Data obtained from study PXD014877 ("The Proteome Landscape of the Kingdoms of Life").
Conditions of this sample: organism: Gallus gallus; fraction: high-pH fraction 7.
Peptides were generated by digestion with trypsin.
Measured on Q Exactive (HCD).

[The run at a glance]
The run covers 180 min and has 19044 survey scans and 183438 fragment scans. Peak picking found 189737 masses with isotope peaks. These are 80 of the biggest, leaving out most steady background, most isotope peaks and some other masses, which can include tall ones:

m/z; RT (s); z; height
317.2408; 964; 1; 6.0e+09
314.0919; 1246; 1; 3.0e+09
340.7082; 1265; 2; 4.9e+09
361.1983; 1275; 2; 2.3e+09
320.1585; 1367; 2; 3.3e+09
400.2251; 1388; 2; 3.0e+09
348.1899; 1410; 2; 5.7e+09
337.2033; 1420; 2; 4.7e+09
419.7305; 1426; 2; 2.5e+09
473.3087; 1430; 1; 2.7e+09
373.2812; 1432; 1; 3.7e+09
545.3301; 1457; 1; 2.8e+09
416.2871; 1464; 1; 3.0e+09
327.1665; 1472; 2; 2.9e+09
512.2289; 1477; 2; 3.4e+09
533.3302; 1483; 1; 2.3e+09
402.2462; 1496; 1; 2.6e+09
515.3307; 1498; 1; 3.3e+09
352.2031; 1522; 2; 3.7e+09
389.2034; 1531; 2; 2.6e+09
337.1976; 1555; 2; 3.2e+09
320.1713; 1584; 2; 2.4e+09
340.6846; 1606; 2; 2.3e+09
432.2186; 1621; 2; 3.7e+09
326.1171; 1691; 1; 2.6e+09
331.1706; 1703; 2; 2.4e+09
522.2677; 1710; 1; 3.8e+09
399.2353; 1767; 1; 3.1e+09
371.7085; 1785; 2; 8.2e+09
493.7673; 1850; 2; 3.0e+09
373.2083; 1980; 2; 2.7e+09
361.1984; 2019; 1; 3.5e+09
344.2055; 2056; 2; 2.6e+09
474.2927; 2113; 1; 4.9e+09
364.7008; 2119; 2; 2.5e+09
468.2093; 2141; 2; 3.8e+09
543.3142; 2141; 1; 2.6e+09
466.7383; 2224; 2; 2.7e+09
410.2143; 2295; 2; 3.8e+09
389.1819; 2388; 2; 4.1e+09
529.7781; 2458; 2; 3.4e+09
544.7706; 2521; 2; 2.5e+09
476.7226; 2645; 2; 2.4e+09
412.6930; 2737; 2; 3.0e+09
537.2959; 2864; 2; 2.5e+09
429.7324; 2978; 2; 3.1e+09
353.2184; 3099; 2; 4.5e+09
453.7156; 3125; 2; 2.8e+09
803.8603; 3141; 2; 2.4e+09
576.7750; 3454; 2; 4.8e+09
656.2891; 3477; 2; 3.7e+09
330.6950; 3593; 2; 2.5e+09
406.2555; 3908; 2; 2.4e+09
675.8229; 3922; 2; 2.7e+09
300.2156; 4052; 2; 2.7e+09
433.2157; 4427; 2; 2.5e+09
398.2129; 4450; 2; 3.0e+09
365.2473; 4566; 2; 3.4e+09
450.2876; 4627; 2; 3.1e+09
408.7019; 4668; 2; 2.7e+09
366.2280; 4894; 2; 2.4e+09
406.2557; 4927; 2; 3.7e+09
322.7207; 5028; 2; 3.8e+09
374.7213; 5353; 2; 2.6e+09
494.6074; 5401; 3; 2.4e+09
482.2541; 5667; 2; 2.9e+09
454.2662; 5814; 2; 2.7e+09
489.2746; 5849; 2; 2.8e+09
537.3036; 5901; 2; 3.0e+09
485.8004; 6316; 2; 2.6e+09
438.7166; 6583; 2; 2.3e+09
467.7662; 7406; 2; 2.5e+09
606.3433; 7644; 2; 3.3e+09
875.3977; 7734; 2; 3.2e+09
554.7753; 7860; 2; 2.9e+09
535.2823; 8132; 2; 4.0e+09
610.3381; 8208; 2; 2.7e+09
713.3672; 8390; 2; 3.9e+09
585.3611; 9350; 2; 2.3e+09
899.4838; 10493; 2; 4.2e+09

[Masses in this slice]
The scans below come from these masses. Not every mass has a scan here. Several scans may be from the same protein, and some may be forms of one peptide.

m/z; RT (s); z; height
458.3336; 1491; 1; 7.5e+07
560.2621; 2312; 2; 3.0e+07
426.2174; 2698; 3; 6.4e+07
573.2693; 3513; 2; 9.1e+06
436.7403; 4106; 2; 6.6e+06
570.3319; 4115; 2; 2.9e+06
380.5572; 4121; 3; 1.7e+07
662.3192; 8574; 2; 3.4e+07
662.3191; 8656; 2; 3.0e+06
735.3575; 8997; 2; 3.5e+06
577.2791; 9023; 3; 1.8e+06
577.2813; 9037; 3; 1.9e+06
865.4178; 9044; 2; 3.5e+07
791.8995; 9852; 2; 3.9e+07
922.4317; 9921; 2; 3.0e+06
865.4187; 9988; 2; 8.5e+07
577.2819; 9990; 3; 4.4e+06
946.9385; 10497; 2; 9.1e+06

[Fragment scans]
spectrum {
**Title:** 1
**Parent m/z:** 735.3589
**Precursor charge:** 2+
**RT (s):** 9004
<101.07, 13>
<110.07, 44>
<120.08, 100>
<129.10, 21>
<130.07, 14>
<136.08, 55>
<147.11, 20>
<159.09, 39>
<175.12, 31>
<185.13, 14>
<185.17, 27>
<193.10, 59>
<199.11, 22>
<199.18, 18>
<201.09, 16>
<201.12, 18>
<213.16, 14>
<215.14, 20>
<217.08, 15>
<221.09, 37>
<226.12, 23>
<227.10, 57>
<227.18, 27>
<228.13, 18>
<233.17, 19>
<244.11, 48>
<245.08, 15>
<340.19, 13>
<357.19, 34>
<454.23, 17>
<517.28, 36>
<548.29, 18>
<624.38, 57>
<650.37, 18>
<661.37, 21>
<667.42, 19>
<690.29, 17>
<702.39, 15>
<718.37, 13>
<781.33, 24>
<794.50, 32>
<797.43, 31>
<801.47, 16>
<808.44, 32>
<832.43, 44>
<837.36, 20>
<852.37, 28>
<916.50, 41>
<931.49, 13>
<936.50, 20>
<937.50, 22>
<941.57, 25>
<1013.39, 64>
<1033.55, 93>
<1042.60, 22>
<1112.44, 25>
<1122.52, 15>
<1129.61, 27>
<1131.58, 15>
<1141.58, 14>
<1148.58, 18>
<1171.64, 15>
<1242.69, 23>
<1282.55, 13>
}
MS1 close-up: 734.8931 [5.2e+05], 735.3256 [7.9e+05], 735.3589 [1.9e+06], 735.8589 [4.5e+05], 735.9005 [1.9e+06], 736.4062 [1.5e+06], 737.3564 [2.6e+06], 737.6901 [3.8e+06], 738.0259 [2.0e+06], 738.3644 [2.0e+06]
Leading candidate: GYTDPQFIELMR [0.99]
Protein: Citrate synthase (CS, A0A8V1A0Y3)
Peaks accounted for: 175.12 y1 | 548.29 y4 | 661.37 y5 | 808.44 y6 | 936.50 y7 | 1033.55 y8 | 517.28 y8++ | 1148.58 y9 | 221.09 b2 | 193.10 a2 | 101.07 imm Q | 120.08 imm F | 136.08 imm Y | 937.50 y7 isotope

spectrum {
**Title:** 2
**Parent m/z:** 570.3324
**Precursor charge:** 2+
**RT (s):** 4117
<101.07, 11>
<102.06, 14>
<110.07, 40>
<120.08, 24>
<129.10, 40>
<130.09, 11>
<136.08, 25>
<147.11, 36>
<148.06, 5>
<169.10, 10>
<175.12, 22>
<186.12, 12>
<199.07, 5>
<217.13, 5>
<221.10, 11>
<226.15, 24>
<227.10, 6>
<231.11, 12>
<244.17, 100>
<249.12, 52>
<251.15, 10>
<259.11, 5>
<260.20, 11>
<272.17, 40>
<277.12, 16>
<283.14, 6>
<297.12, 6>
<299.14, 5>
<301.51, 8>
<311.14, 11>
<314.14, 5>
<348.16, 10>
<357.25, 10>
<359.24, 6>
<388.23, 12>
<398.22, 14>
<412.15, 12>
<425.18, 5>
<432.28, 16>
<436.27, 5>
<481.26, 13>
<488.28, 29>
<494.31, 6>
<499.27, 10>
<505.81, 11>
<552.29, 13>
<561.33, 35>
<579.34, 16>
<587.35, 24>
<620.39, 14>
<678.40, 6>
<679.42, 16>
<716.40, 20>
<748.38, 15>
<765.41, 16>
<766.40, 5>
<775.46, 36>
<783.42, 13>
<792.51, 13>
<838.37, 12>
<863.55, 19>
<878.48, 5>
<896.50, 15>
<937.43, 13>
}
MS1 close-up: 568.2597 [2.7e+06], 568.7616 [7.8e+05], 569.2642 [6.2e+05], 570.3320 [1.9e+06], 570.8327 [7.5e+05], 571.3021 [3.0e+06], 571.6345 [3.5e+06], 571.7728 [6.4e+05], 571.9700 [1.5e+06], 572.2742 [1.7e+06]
Leading candidate: EFALK[Carbamidomethyl]HLPK [0.75]
Protein: Citrate synthase (CS, A0A8V1A0Y3), if the peptide is right
Peaks accounted for: 147.11 y1 | 244.17 y2 | 357.25 y3 | 494.31 y4 | 679.42 y5 | 792.51 y6 | 863.55 y7 | 432.28 y7++ | 505.81 y8++ | 277.12 b2 | 348.16 b3 | 783.42 b6 | 896.50 b7 | 129.10 y1-H2O | 130.09 y1-NH3 | 226.15 y2-H2O | 259.11 b2-H2O | 765.41 b6-H2O | 766.40 b6-NH3 | 878.48 b7-H2O | 102.06 a1 | 249.12 a2 | 561.33 precursor-H2O++ | 251.15 int. HL | 436.27 int. LK[Carbamidomethyl]H | 110.07 imm H | 120.08 imm F

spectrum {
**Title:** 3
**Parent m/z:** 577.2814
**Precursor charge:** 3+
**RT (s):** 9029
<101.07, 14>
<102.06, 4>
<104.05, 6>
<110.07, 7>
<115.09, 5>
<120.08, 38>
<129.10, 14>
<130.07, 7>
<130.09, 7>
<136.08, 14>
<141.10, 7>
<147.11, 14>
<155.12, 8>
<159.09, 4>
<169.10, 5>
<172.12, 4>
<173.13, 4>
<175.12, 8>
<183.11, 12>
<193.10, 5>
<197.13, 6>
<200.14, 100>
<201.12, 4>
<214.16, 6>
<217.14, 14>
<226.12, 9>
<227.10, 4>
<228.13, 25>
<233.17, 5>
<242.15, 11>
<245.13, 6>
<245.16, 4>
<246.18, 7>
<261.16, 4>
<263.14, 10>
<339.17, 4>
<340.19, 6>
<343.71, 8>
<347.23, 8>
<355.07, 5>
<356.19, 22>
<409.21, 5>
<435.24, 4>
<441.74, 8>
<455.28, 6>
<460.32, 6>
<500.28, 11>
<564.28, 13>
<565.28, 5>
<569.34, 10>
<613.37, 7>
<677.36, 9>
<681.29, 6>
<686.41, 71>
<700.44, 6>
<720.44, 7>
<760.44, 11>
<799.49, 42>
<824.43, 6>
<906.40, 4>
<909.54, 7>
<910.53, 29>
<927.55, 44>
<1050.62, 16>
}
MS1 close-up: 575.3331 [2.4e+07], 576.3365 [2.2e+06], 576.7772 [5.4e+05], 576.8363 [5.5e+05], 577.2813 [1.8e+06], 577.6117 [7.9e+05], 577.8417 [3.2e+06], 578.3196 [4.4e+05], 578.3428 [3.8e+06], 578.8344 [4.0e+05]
Leading candidate: MLGYTDPQFIELM[Oxidation]R [0.90]
Protein: Citrate synthase (CS, A0A8V1A0Y3)
Peaks accounted for: 175.12 y1 | 435.24 y3 | 564.28 y4 | 677.36 y5 | 824.43 y6 | 245.13 b2 | 681.29 b6 | 906.40 b8 | 500.28 y4-CH4SO | 613.37 y5-CH4SO | 760.44 y6-CH4SO | 217.14 a2 | 101.07 imm Q | 102.06 imm E | 104.05 imm M | 120.08 imm F | 136.08 imm Y

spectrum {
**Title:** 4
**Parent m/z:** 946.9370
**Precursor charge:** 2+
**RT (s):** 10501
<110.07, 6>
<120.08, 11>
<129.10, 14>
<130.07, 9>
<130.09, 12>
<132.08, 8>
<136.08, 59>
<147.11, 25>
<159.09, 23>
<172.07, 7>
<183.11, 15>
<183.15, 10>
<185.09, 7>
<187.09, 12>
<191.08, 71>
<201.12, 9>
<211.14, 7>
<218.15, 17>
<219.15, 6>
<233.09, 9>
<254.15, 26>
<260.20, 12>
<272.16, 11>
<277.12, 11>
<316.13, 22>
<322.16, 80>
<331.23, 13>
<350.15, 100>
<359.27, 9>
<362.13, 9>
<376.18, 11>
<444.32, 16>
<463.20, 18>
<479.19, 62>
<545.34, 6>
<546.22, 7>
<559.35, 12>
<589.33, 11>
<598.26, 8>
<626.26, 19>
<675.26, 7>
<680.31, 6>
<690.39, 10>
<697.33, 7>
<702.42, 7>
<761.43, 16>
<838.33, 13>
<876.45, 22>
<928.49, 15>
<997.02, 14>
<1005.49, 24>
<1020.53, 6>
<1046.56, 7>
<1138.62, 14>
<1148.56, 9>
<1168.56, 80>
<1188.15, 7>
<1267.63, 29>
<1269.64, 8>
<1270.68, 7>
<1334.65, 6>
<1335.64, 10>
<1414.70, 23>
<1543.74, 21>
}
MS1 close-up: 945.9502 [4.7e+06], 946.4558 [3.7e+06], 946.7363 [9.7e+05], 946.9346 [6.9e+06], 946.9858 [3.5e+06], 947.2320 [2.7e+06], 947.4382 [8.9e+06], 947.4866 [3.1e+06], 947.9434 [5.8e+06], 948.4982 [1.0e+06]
Leading candidate: YWEFVYEDAMDLIAK [0.90]
Protein: Citrate synthase (CS, A0A8V1A0Y3)
Peaks accounted for: 147.11 y1 | 218.15 y2 | 331.23 y3 | 444.32 y4 | 559.35 y5 | 690.39 y6 | 761.43 y7 | 876.45 y8 | 1005.49 y9 | 1168.56 y10 | 1267.63 y11 | 1414.70 y12 | 1543.74 y13 | 350.15 b2 | 479.19 b3 | 626.26 b4 | 129.10 y1-H2O | 130.09 y1-NH3 | 201.12 y2-NH3 | 322.16 a2 | 598.26 a4 | 277.12 int. EF | 316.13 int. WE | 463.20 int. WEF | 120.08 imm F | 136.08 imm Y | 159.09 imm W

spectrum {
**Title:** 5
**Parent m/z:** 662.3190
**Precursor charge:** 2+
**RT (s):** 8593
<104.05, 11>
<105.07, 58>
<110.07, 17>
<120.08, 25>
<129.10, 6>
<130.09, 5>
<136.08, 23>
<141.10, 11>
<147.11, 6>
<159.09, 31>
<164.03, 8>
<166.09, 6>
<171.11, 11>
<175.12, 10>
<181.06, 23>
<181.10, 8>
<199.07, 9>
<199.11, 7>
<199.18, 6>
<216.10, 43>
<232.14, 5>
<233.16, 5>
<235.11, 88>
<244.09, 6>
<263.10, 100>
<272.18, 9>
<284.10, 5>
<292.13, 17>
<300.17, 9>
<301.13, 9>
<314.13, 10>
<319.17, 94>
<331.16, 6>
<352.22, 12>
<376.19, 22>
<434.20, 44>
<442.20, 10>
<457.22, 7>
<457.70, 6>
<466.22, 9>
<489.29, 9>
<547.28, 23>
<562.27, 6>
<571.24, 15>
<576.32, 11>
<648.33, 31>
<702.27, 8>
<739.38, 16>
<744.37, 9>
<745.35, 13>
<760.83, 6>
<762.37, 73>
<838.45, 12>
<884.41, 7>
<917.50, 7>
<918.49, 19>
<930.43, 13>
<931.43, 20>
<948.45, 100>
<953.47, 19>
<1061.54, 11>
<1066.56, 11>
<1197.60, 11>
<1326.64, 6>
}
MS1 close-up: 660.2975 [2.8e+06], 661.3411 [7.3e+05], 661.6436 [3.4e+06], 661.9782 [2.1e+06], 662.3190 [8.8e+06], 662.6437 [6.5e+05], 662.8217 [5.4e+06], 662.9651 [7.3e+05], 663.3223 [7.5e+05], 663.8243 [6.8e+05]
Leading candidate: DFIWNTLN[Deamidated]SGR [0.99]
Protein: Citrate synthase (CS, A0A8V1A0Y3)
Peaks accounted for: 175.12 y1 | 232.14 y2 | 319.17 y3 | 434.20 y4 | 547.28 y5 | 648.33 y6 | 762.37 y7 | 948.45 y8 | 1061.54 y9 | 263.10 b2 | 376.19 b3 | 562.27 b4 | 744.37 y7-H2O | 745.35 y7-NH3 | 931.43 y8-NH3 | 466.22 y8-NH3++ | 235.11 a2 | 216.10 int. NT | 272.18 int. IW-CO | 300.17 int. IW | 301.13 int. WN | 120.08 imm F | 159.09 imm W

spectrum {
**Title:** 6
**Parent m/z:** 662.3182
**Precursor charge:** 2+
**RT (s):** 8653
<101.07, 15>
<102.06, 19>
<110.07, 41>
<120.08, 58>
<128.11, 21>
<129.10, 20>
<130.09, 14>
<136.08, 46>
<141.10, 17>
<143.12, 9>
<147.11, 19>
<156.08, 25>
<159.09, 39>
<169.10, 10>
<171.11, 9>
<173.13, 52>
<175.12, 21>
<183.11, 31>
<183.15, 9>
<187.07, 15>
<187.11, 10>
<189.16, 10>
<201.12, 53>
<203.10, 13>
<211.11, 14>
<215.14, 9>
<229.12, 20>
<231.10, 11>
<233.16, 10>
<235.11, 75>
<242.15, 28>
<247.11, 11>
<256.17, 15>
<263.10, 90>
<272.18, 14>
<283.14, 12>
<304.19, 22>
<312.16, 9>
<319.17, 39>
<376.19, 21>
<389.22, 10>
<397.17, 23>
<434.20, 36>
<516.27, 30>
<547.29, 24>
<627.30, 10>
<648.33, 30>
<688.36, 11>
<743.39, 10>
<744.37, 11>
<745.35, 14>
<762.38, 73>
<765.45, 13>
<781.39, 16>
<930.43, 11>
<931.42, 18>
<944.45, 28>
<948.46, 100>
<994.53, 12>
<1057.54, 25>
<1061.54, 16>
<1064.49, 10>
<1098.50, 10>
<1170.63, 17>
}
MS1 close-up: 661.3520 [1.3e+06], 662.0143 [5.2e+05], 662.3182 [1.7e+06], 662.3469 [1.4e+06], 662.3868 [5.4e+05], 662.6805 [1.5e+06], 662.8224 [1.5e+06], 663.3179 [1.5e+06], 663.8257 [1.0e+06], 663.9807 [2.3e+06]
Same precursor as scan 5. Recurring here: that scan's y1, y3, y4, y5, y6, y7, y8 and y9.
Leading candidate: DFIWNTLN[Deamidated]SGR [0.99]
Protein: Citrate synthase (CS, A0A8V1A0Y3)
Peaks accounted for: 175.12 y1 | 319.17 y3 | 434.20 y4 | 547.29 y5 | 648.33 y6 | 762.38 y7 | 948.46 y8 | 1061.54 y9 | 263.10 b2 | 376.19 b3 | 744.37 y7-H2O | 745.35 y7-NH3 | 931.42 y8-NH3 | 235.11 a2 | 201.12 int. LN[Deamidated]-CO | 215.14 int. TL | 229.12 int. LN[Deamidated] | 120.08 imm F | 159.09 imm W

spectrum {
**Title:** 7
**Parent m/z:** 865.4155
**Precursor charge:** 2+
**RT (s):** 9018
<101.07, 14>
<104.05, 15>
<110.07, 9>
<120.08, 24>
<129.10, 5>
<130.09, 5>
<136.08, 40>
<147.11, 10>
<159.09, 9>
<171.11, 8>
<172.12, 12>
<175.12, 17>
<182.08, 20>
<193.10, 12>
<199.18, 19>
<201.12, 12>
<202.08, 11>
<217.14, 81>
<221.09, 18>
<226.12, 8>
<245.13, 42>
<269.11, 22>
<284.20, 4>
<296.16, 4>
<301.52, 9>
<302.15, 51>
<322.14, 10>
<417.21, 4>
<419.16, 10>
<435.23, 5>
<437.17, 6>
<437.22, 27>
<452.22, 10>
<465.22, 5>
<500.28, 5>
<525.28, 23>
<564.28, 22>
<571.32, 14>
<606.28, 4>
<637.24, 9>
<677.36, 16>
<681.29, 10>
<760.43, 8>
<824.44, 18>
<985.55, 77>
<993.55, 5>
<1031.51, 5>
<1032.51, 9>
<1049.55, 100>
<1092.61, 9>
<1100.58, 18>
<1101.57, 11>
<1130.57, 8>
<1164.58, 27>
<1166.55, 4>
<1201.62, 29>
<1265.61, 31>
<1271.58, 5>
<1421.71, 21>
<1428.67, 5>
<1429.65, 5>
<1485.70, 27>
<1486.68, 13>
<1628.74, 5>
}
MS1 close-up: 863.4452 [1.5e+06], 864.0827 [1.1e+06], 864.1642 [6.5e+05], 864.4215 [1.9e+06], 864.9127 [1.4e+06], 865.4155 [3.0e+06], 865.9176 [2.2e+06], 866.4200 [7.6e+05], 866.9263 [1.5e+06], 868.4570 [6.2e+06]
Same neutral mass as scan 3, at another charge and at about the same time. The peaks in common include scan 3's b2, b6, y1, y4, y5 and y6.
Leading candidate: MLGYTDPQFIELM[Oxidation]R [0.99]
Protein: Citrate synthase (CS, A0A8V1A0Y3)
Peaks accounted for: 175.12 y1 | 564.28 y4 | 677.36 y5 | 824.44 y6 | 1049.55 y8 | 525.28 y8++ | 1164.58 y9 | 1265.61 y10 | 1428.67 y11 | 1485.70 y12 | 245.13 b2 | 302.15 b3 | 465.22 b4 | 681.29 b6 | 1166.55 b10 | 500.28 y4-CH4SO | 760.43 y6-CH4SO | 985.55 y8-CH4SO | 1032.51 y8-NH3 | 1100.58 y9-CH4SO | 1201.62 y10-CH4SO | 1421.71 y12-CH4SO | 217.14 a2 | 437.22 a4 | 171.11 int. LG | 193.10 int. GY-CO | 221.09 int. GY | 226.12 int. PQ | 322.14 int. GYT | 437.17 int. GYTD | 101.07 imm Q | 104.05 imm M | 120.08 imm F | 136.08 imm Y

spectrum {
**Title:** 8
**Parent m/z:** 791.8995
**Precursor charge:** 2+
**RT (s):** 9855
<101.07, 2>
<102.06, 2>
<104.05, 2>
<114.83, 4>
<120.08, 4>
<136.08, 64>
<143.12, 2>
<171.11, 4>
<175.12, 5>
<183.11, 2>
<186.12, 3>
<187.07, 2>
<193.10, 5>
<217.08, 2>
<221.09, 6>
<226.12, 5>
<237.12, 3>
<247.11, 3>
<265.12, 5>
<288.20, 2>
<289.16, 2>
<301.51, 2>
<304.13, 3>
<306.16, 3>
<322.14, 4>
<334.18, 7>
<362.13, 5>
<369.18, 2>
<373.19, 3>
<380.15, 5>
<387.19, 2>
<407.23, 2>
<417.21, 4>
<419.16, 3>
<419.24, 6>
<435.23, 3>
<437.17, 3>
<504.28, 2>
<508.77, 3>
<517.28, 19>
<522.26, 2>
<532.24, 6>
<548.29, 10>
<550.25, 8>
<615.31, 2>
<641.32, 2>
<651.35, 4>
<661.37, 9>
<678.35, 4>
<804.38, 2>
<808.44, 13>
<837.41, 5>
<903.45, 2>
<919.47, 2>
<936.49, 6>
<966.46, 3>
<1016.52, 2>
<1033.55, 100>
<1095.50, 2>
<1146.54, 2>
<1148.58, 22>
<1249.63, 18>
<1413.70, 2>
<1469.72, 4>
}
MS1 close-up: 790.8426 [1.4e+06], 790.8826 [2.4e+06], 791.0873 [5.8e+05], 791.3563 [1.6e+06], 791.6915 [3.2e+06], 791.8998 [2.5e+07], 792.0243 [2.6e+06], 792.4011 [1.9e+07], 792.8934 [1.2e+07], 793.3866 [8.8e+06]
Relative to scan 1, this peptide measures about 113.08 Da heavier. Shared peaks include that scan's y1, y4, y5, y6, y7, y8, y8++ and y9. Shifted by that mass: scan 1's b2 to 334.18 (b3 here).
Leading candidate: LGYTDPQFIELMR [0.99]
Protein: Citrate synthase (CS, A0A8V1A0Y3)
Peaks accounted for: 175.12 y1 | 306.16 y2 | 419.24 y3 | 548.29 y4 | 661.37 y5 | 808.44 y6 | 936.49 y7 | 1033.55 y8 | 517.28 y8++ | 1148.58 y9 | 1249.63 y10 | 1469.72 y12 | 171.11 b2 | 334.18 b3 | 435.23 b4 | 550.25 b5 | 919.47 y7-NH3 | 1016.52 y8-NH3 | 508.77 y8-NH3++ | 417.21 b4-H2O | 532.24 b5-H2O | 143.12 a2 | 407.23 a4 | 522.26 a5 | 193.10 int. GY-CO | 217.08 int. TD | 221.09 int. GY | 226.12 int. PQ | 237.12 int. YT-CO | 247.11 int. YT-H2O | 265.12 int. YT | 304.13 int. GYT-H2O | 322.14 int. GYT | 362.13 int. YTD-H2O | 373.19 int. PQF | 380.15 int. YTD | 437.17 int. GYTD | 615.31 int. PQFIE | 101.07 imm Q | 102.06 imm E | 104.05 imm M | 120.08 imm F | 136.08 imm Y

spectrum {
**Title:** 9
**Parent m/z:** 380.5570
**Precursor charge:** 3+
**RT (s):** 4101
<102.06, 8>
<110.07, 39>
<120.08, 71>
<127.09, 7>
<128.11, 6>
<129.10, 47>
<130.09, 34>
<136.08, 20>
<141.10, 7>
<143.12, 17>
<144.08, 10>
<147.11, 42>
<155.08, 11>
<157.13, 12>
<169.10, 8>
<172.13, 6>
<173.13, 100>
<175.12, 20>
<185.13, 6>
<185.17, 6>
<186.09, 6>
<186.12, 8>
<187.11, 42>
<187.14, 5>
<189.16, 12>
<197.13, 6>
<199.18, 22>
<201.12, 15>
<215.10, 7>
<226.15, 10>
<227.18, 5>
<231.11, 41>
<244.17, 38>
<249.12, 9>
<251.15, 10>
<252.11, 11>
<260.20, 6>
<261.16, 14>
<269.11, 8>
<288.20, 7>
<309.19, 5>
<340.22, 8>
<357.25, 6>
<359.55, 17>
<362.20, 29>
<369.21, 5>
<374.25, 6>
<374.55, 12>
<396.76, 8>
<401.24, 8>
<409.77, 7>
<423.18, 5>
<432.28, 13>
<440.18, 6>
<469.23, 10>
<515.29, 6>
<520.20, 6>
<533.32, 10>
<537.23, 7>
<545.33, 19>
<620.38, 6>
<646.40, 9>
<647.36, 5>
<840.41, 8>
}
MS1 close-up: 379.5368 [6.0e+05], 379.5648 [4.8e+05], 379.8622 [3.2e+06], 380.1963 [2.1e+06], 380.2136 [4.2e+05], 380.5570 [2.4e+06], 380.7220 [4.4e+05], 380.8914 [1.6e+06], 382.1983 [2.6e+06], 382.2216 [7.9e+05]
Leading candidate: EFALKH[Carbamidomethyl]LPK [0.60]; EFALK[Carbamidomethyl]HLPK [0.15]
Protein: Citrate synthase (CS, A0A8V1A0Y3), if the peptide is right
Peaks accounted for (first sequence): 147.11 y1 | 244.17 y2 | 357.25 y3 | 340.22 y5++ | 396.76 y6++ | 432.28 y7++ | 129.10 y1-H2O | 130.09 y1-NH3 | 226.15 y2-H2O | 533.32 y4-H2O | 102.06 a1 | 249.12 a2 | 374.55 precursor-H2O+++ | 110.07 imm H | 120.08 imm F

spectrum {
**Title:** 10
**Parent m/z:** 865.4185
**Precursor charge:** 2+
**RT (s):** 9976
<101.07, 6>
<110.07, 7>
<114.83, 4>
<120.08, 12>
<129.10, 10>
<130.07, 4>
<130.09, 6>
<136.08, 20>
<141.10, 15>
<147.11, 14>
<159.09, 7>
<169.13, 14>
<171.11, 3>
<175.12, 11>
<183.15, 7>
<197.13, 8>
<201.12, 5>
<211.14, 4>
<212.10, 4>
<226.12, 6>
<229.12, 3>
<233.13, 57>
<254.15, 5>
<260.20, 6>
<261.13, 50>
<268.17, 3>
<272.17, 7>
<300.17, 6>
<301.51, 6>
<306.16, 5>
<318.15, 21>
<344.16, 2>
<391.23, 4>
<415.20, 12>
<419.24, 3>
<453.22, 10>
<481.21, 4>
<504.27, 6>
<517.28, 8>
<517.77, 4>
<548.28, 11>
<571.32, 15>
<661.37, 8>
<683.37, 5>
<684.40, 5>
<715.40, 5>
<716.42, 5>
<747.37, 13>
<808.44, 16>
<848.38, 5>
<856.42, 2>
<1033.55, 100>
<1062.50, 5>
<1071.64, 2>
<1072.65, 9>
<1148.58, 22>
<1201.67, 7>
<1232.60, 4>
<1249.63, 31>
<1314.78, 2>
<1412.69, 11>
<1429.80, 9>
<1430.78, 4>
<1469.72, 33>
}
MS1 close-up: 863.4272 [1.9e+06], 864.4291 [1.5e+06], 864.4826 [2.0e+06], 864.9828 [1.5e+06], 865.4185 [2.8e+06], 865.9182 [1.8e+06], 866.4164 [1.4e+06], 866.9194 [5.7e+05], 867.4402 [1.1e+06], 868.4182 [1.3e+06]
Against scan 8, this peptide measures about 147.04 Da heavier. Shared peaks include scan 8's y4, y5, y6, y8, y8++, y9, y10 and y12. Moved by the same mass: that scan's b2 to 318.15 (b3 here), b3 to 481.21 (b4 here).
Leading candidate: M[Oxidation]LGYTDPQFIELMR [0.99]
Protein: Citrate synthase (CS, A0A8V1A0Y3)
Peaks accounted for: 175.12 y1 | 306.16 y2 | 419.24 y3 | 548.28 y4 | 661.37 y5 | 808.44 y6 | 1033.55 y8 | 517.28 y8++ | 1148.58 y9 | 1249.63 y10 | 1412.69 y11 | 1469.72 y12 | 261.13 b2 | 318.15 b3 | 481.21 b4 | 1232.60 y10-NH3 | 197.13 b2-CH4SO | 254.15 b3-CH4SO | 233.13 a2 | 453.22 a4 | 856.42 precursor-H2O++ | 171.11 int. LG | 226.12 int. PQ | 101.07 imm Q | 120.08 imm F | 136.08 imm Y

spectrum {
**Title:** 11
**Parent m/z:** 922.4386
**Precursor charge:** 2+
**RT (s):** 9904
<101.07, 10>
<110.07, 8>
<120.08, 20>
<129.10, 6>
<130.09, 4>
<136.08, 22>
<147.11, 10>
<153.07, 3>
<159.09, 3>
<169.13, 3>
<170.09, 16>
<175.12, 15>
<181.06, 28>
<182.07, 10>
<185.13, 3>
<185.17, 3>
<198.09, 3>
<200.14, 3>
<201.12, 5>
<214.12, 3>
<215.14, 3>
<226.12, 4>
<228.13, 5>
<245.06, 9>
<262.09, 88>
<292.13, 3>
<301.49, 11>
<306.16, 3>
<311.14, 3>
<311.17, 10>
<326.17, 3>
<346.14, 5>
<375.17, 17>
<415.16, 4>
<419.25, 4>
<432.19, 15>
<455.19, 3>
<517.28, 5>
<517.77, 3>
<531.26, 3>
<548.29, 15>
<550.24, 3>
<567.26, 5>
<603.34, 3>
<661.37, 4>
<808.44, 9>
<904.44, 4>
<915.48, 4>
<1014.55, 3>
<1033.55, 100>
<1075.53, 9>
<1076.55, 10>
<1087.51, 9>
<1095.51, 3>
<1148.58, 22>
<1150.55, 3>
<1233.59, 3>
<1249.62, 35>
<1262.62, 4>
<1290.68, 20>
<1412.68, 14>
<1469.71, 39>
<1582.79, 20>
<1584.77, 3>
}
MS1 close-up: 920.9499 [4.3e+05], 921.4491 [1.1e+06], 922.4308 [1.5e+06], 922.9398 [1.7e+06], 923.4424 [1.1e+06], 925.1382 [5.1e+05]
Against scan 10, the neutral mass is about 114.04 Da heavier. Shared peaks include scan 10's y5, y6, y8, y8++, y9, y10, y11 and y12. Shifted by that mass: scan 10's b2 to 375.17 (b3 here), b3 to 432.19 (b4 here).
Leading candidate: NM[Oxidation]LGYTDPQFIELMR [0.99]
Protein: Citrate synthase (CS, A0A8V1A0Y3)
Peaks accounted for: 175.12 y1 | 306.16 y2 | 419.25 y3 | 548.29 y4 | 661.37 y5 | 808.44 y6 | 1033.55 y8 | 517.28 y8++ | 1148.58 y9 | 1249.62 y10 | 1412.68 y11 | 1469.71 y12 | 1582.79 y13 | 262.09 b2 | 375.17 b3 | 432.19 b4 | 531.26 y4-NH3 | 198.09 b2-CH4SO | 245.06 b2-NH3 | 311.17 b3-CH4SO | 415.16 b4-NH3 | 226.12 int. PQ | 101.07 imm Q | 120.08 imm F | 136.08 imm Y

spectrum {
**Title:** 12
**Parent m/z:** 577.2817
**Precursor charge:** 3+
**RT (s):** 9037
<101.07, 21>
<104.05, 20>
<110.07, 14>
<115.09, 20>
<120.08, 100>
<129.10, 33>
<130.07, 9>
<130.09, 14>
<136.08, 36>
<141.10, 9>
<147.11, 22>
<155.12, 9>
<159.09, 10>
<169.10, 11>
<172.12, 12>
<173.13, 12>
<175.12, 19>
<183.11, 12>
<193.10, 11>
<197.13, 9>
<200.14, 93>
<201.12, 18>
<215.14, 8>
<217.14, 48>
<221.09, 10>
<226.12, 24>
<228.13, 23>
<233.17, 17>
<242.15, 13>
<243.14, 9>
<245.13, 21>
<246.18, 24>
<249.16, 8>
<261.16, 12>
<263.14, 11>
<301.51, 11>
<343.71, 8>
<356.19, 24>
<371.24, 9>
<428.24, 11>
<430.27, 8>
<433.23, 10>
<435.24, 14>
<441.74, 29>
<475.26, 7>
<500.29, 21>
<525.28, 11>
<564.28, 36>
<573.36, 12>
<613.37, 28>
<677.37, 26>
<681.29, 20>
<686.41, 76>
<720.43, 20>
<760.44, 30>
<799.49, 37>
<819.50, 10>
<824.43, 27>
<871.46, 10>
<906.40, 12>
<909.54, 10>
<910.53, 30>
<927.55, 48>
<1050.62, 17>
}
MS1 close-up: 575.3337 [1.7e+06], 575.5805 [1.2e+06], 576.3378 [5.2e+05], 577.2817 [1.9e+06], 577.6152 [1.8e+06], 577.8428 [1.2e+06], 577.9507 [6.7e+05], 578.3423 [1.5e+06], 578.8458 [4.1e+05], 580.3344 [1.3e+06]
The same precursor as scan 3 and at about the same time. Recurring here: scan 3's b2, b6, b8, y1, y3, y4, y5 and y6.
Leading candidate: MLGYTDPQFIELM[Oxidation]R [0.99]
Protein: Citrate synthase (CS, A0A8V1A0Y3)
Peaks accounted for: 175.12 y1 | 435.24 y3 | 564.28 y4 | 677.37 y5 | 824.43 y6 | 525.28 y8++ | 245.13 b2 | 681.29 b6 | 906.40 b8 | 371.24 y3-CH4SO | 500.29 y4-CH4SO | 613.37 y5-CH4SO | 760.44 y6-CH4SO | 217.14 a2 | 101.07 imm Q | 104.05 imm M | 120.08 imm F | 136.08 imm Y

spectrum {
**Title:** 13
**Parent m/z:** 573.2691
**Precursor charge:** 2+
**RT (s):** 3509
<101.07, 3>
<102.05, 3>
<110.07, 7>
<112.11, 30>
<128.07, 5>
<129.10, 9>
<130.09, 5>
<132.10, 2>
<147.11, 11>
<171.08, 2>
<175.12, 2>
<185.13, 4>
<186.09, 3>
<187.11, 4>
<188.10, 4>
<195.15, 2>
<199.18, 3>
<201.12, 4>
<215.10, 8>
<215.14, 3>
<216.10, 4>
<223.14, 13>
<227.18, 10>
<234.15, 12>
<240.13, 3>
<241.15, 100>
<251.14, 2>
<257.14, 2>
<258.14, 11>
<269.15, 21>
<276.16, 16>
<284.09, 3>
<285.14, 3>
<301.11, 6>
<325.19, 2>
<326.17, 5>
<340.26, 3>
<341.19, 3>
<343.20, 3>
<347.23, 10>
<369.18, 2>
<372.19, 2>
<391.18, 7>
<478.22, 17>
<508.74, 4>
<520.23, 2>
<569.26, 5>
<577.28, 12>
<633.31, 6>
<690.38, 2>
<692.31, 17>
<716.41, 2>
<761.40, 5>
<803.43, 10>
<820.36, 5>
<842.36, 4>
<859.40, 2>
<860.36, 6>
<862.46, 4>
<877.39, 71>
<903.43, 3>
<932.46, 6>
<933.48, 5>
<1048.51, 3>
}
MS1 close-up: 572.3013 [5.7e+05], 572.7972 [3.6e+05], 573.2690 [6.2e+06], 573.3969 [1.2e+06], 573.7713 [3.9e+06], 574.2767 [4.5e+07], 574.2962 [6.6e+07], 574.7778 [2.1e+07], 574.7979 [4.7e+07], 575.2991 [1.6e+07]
Leading candidate: [Delta:H(2)C(2)]-ELGQDVSDEK [0.80]
Protein: Citrate synthase (CS, A0A8V1A0Y3), if the peptide is right
Peaks accounted for: 147.11 y1 | 276.16 y2 | 391.18 y3 | 478.22 y4 | 577.28 y5 | 692.31 y6 | 820.36 y7 | 877.39 y8 | 269.15 b2 | 326.17 b3 | 569.26 b5 | 129.10 y1-H2O | 130.09 y1-NH3 | 258.14 y2-H2O | 860.36 y8-NH3 | 251.14 b2-H2O | 128.07 a1 | 241.15 a2 | 186.09 int. GQ | 187.11 int. VS | 215.10 int. DV | 301.11 int. GQD | 101.07 imm Q | 102.05 imm E

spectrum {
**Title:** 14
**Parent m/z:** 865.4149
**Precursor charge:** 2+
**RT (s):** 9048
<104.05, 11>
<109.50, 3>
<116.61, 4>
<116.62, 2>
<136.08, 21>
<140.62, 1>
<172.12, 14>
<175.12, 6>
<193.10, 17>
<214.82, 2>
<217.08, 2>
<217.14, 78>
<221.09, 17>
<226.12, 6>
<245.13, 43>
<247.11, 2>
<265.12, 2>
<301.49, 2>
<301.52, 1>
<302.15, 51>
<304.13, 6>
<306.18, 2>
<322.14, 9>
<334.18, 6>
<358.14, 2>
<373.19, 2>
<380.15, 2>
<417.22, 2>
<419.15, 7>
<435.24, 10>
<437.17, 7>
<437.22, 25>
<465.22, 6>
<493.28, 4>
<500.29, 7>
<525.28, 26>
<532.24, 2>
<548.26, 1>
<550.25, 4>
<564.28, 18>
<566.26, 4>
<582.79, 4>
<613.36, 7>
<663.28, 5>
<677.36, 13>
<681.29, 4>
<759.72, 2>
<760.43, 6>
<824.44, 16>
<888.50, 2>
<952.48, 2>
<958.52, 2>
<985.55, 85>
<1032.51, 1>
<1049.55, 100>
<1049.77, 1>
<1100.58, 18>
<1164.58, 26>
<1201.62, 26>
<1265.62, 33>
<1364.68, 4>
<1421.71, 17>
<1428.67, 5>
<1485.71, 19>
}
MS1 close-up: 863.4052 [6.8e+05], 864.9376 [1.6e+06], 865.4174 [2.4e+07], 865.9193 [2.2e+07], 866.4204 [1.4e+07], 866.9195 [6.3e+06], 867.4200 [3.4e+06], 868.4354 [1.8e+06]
The same precursor as scan 7. The peaks in common include scan 7's y5, y6, y8, y8++, y9, y10, y11 and y12.
Leading candidate: MLGYTDPQFIELM[Oxidation]R [0.99]
Protein: Citrate synthase (CS, A0A8V1A0Y3)
Peaks accounted for: 175.12 y1 | 435.24 y3 | 564.28 y4 | 677.36 y5 | 824.44 y6 | 952.48 y7 | 1049.55 y8 | 525.28 y8++ | 1164.58 y9 | 582.79 y9++ | 1265.62 y10 | 1428.67 y11 | 1485.71 y12 | 245.13 b2 | 302.15 b3 | 465.22 b4 | 566.26 b5 | 681.29 b6 | 500.29 y4-CH4SO | 613.36 y5-CH4SO | 760.43 y6-CH4SO | 888.50 y7-CH4SO | 985.55 y8-CH4SO | 493.28 y8-CH4SO++ | 1100.58 y9-CH4SO | 1201.62 y10-CH4SO | 1364.68 y11-CH4SO | 1421.71 y12-CH4SO | 548.26 b5-H2O | 663.28 b6-H2O | 217.14 a2 | 437.22 a4 | 193.10 int. GY-CO | 217.08 int. TD | 221.09 int. GY | 226.12 int. PQ | 247.11 int. YT-H2O | 265.12 int. YT | 304.13 int. GYT-H2O | 322.14 int. GYT | 334.18 int. LGY | 373.19 int. PQF | 380.15 int. YTD | 437.17 int. GYTD | 104.05 imm M | 136.08 imm Y

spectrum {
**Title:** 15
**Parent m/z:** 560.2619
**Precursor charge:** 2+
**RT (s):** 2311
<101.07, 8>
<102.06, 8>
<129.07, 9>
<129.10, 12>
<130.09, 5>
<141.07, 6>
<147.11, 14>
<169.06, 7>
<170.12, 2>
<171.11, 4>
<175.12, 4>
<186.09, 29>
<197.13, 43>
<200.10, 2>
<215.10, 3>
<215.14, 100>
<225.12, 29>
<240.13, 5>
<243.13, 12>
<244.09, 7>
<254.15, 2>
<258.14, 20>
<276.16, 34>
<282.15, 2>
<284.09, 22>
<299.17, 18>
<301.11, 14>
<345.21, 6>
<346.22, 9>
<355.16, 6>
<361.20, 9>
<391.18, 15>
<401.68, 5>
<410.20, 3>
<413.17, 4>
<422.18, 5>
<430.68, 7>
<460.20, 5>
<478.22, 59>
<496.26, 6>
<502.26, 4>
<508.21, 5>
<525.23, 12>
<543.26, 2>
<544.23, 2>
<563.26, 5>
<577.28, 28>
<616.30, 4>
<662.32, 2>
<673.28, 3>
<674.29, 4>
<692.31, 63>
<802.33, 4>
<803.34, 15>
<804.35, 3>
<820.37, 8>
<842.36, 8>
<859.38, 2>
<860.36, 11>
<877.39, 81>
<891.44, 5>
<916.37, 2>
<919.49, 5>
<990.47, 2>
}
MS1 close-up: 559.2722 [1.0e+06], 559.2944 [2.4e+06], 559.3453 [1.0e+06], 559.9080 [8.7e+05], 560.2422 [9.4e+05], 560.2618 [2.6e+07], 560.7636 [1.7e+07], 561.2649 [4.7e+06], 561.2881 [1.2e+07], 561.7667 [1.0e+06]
Leading candidate: ELGQDVSDEK [0.99]
Protein: Citrate synthase (CS, A0A8V1A0Y3)
Peaks accounted for: 147.11 y1 | 276.16 y2 | 391.18 y3 | 478.22 y4 | 577.28 y5 | 692.31 y6 | 820.37 y7 | 877.39 y8 | 990.47 y9 | 243.13 b2 | 129.10 y1-H2O | 130.09 y1-NH3 | 258.14 y2-H2O | 460.20 y4-H2O | 803.34 y7-NH3 | 401.68 y7-H2O++ | 859.38 y8-H2O | 860.36 y8-NH3 | 430.68 y8-NH3++ | 225.12 b2-H2O | 282.15 b3-H2O | 410.20 b4-H2O | 525.23 b5-H2O | 102.06 a1 | 215.14 a2 | 171.11 int. LG | 186.09 int. GQ | 215.10 int. DV | 244.09 int. QD | 299.17 int. LGQ | 301.11 int. GQD | 101.07 imm Q

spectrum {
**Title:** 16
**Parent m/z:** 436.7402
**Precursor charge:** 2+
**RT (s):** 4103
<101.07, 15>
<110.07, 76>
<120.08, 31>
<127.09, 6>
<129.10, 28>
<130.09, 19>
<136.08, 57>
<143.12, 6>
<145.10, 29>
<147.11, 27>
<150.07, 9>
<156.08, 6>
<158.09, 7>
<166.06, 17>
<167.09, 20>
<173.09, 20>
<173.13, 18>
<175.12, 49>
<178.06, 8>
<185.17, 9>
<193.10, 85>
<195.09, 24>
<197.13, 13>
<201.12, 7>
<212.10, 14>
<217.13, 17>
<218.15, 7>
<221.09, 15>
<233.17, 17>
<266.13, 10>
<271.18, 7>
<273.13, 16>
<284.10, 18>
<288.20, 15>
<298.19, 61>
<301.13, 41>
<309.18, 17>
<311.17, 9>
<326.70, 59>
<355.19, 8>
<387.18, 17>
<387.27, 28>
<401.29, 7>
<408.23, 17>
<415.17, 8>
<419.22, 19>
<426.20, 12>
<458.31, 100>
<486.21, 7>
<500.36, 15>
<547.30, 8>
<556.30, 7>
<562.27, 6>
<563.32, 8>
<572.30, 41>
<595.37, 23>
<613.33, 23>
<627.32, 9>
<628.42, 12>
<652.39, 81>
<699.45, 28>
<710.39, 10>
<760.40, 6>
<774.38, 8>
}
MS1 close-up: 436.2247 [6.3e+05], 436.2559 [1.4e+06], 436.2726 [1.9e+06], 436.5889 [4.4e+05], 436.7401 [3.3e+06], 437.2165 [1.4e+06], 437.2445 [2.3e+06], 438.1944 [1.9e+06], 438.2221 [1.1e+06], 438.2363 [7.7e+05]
Leading candidate: GYGHAVLR [0.99]
Protein: Citrate synthase (CS, A0A8V1A0Y3) (or a close relative)
Peaks accounted for: 175.12 y1 | 288.20 y2 | 387.27 y3 | 458.31 y4 | 595.37 y5 | 298.19 y5++ | 652.39 y6 | 326.70 y6++ | 408.23 y7++ | 221.09 b2 | 415.17 b4 | 486.21 b5 | 158.09 y1-NH3 | 271.18 y2-NH3 | 193.10 a2 | 387.18 a4 | 167.09 int. GH-CO | 195.09 int. GH | 266.13 int. GHA | 110.07 imm H | 136.08 imm Y

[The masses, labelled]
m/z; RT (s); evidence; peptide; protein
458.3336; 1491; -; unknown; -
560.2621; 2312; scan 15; ELGQDVSDEK; Citrate synthase (A0A8V1A0Y3)
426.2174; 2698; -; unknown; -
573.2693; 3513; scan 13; [Delta:H(2)C(2)]-ELGQDVSDEK (uncertain); Citrate synthase (A0A8V1A0Y3), if the peptide is right
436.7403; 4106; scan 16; GYGHAVLR; Citrate synthase (A0A8V1A0Y3) (or a close relative)
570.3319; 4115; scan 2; EFALK[Carbamidomethyl]HLPK (uncertain); Citrate synthase (A0A8V1A0Y3), if the peptide is right
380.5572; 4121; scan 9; EFALKH[Carbamidomethyl]LPK (uncertain); Citrate synthase (A0A8V1A0Y3), if the peptide is right
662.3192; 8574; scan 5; DFIWNTLN[Deamidated]SGR; Citrate synthase (A0A8V1A0Y3)
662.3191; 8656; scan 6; DFIWNTLN[Deamidated]SGR; Citrate synthase (A0A8V1A0Y3)
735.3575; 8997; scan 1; GYTDPQFIELMR; Citrate synthase (A0A8V1A0Y3)
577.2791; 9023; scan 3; MLGYTDPQFIELM[Oxidation]R; Citrate synthase (A0A8V1A0Y3)
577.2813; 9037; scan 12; MLGYTDPQFIELM[Oxidation]R; Citrate synthase (A0A8V1A0Y3)
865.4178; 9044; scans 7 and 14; MLGYTDPQFIELM[Oxidation]R; Citrate synthase (A0A8V1A0Y3)
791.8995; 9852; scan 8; LGYTDPQFIELMR; Citrate synthase (A0A8V1A0Y3)
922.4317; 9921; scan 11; NM[Oxidation]LGYTDPQFIELMR; Citrate synthase (A0A8V1A0Y3)
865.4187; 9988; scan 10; M[Oxidation]LGYTDPQFIELMR; Citrate synthase (A0A8V1A0Y3)
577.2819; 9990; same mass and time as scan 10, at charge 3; M[Oxidation]LGYTDPQFIELMR; Citrate synthase (A0A8V1A0Y3)
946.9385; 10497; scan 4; YWEFVYEDAMDLIAK; Citrate synthase (A0A8V1A0Y3)

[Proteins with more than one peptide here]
- Scans 1, 3, 4, 5, 6, 7, 8, 10, 11, 12, 14, 15 and 16: 8 peptides of Citrate synthase (CS, A0A8V1A0Y3). These scans cover residues 198-212, 246-260, 322-331, 334-344 and 348-355 of its 511 residues. 1 of the peptides could also come from a close relative. Scans 2, 9 and 13 may belong here too.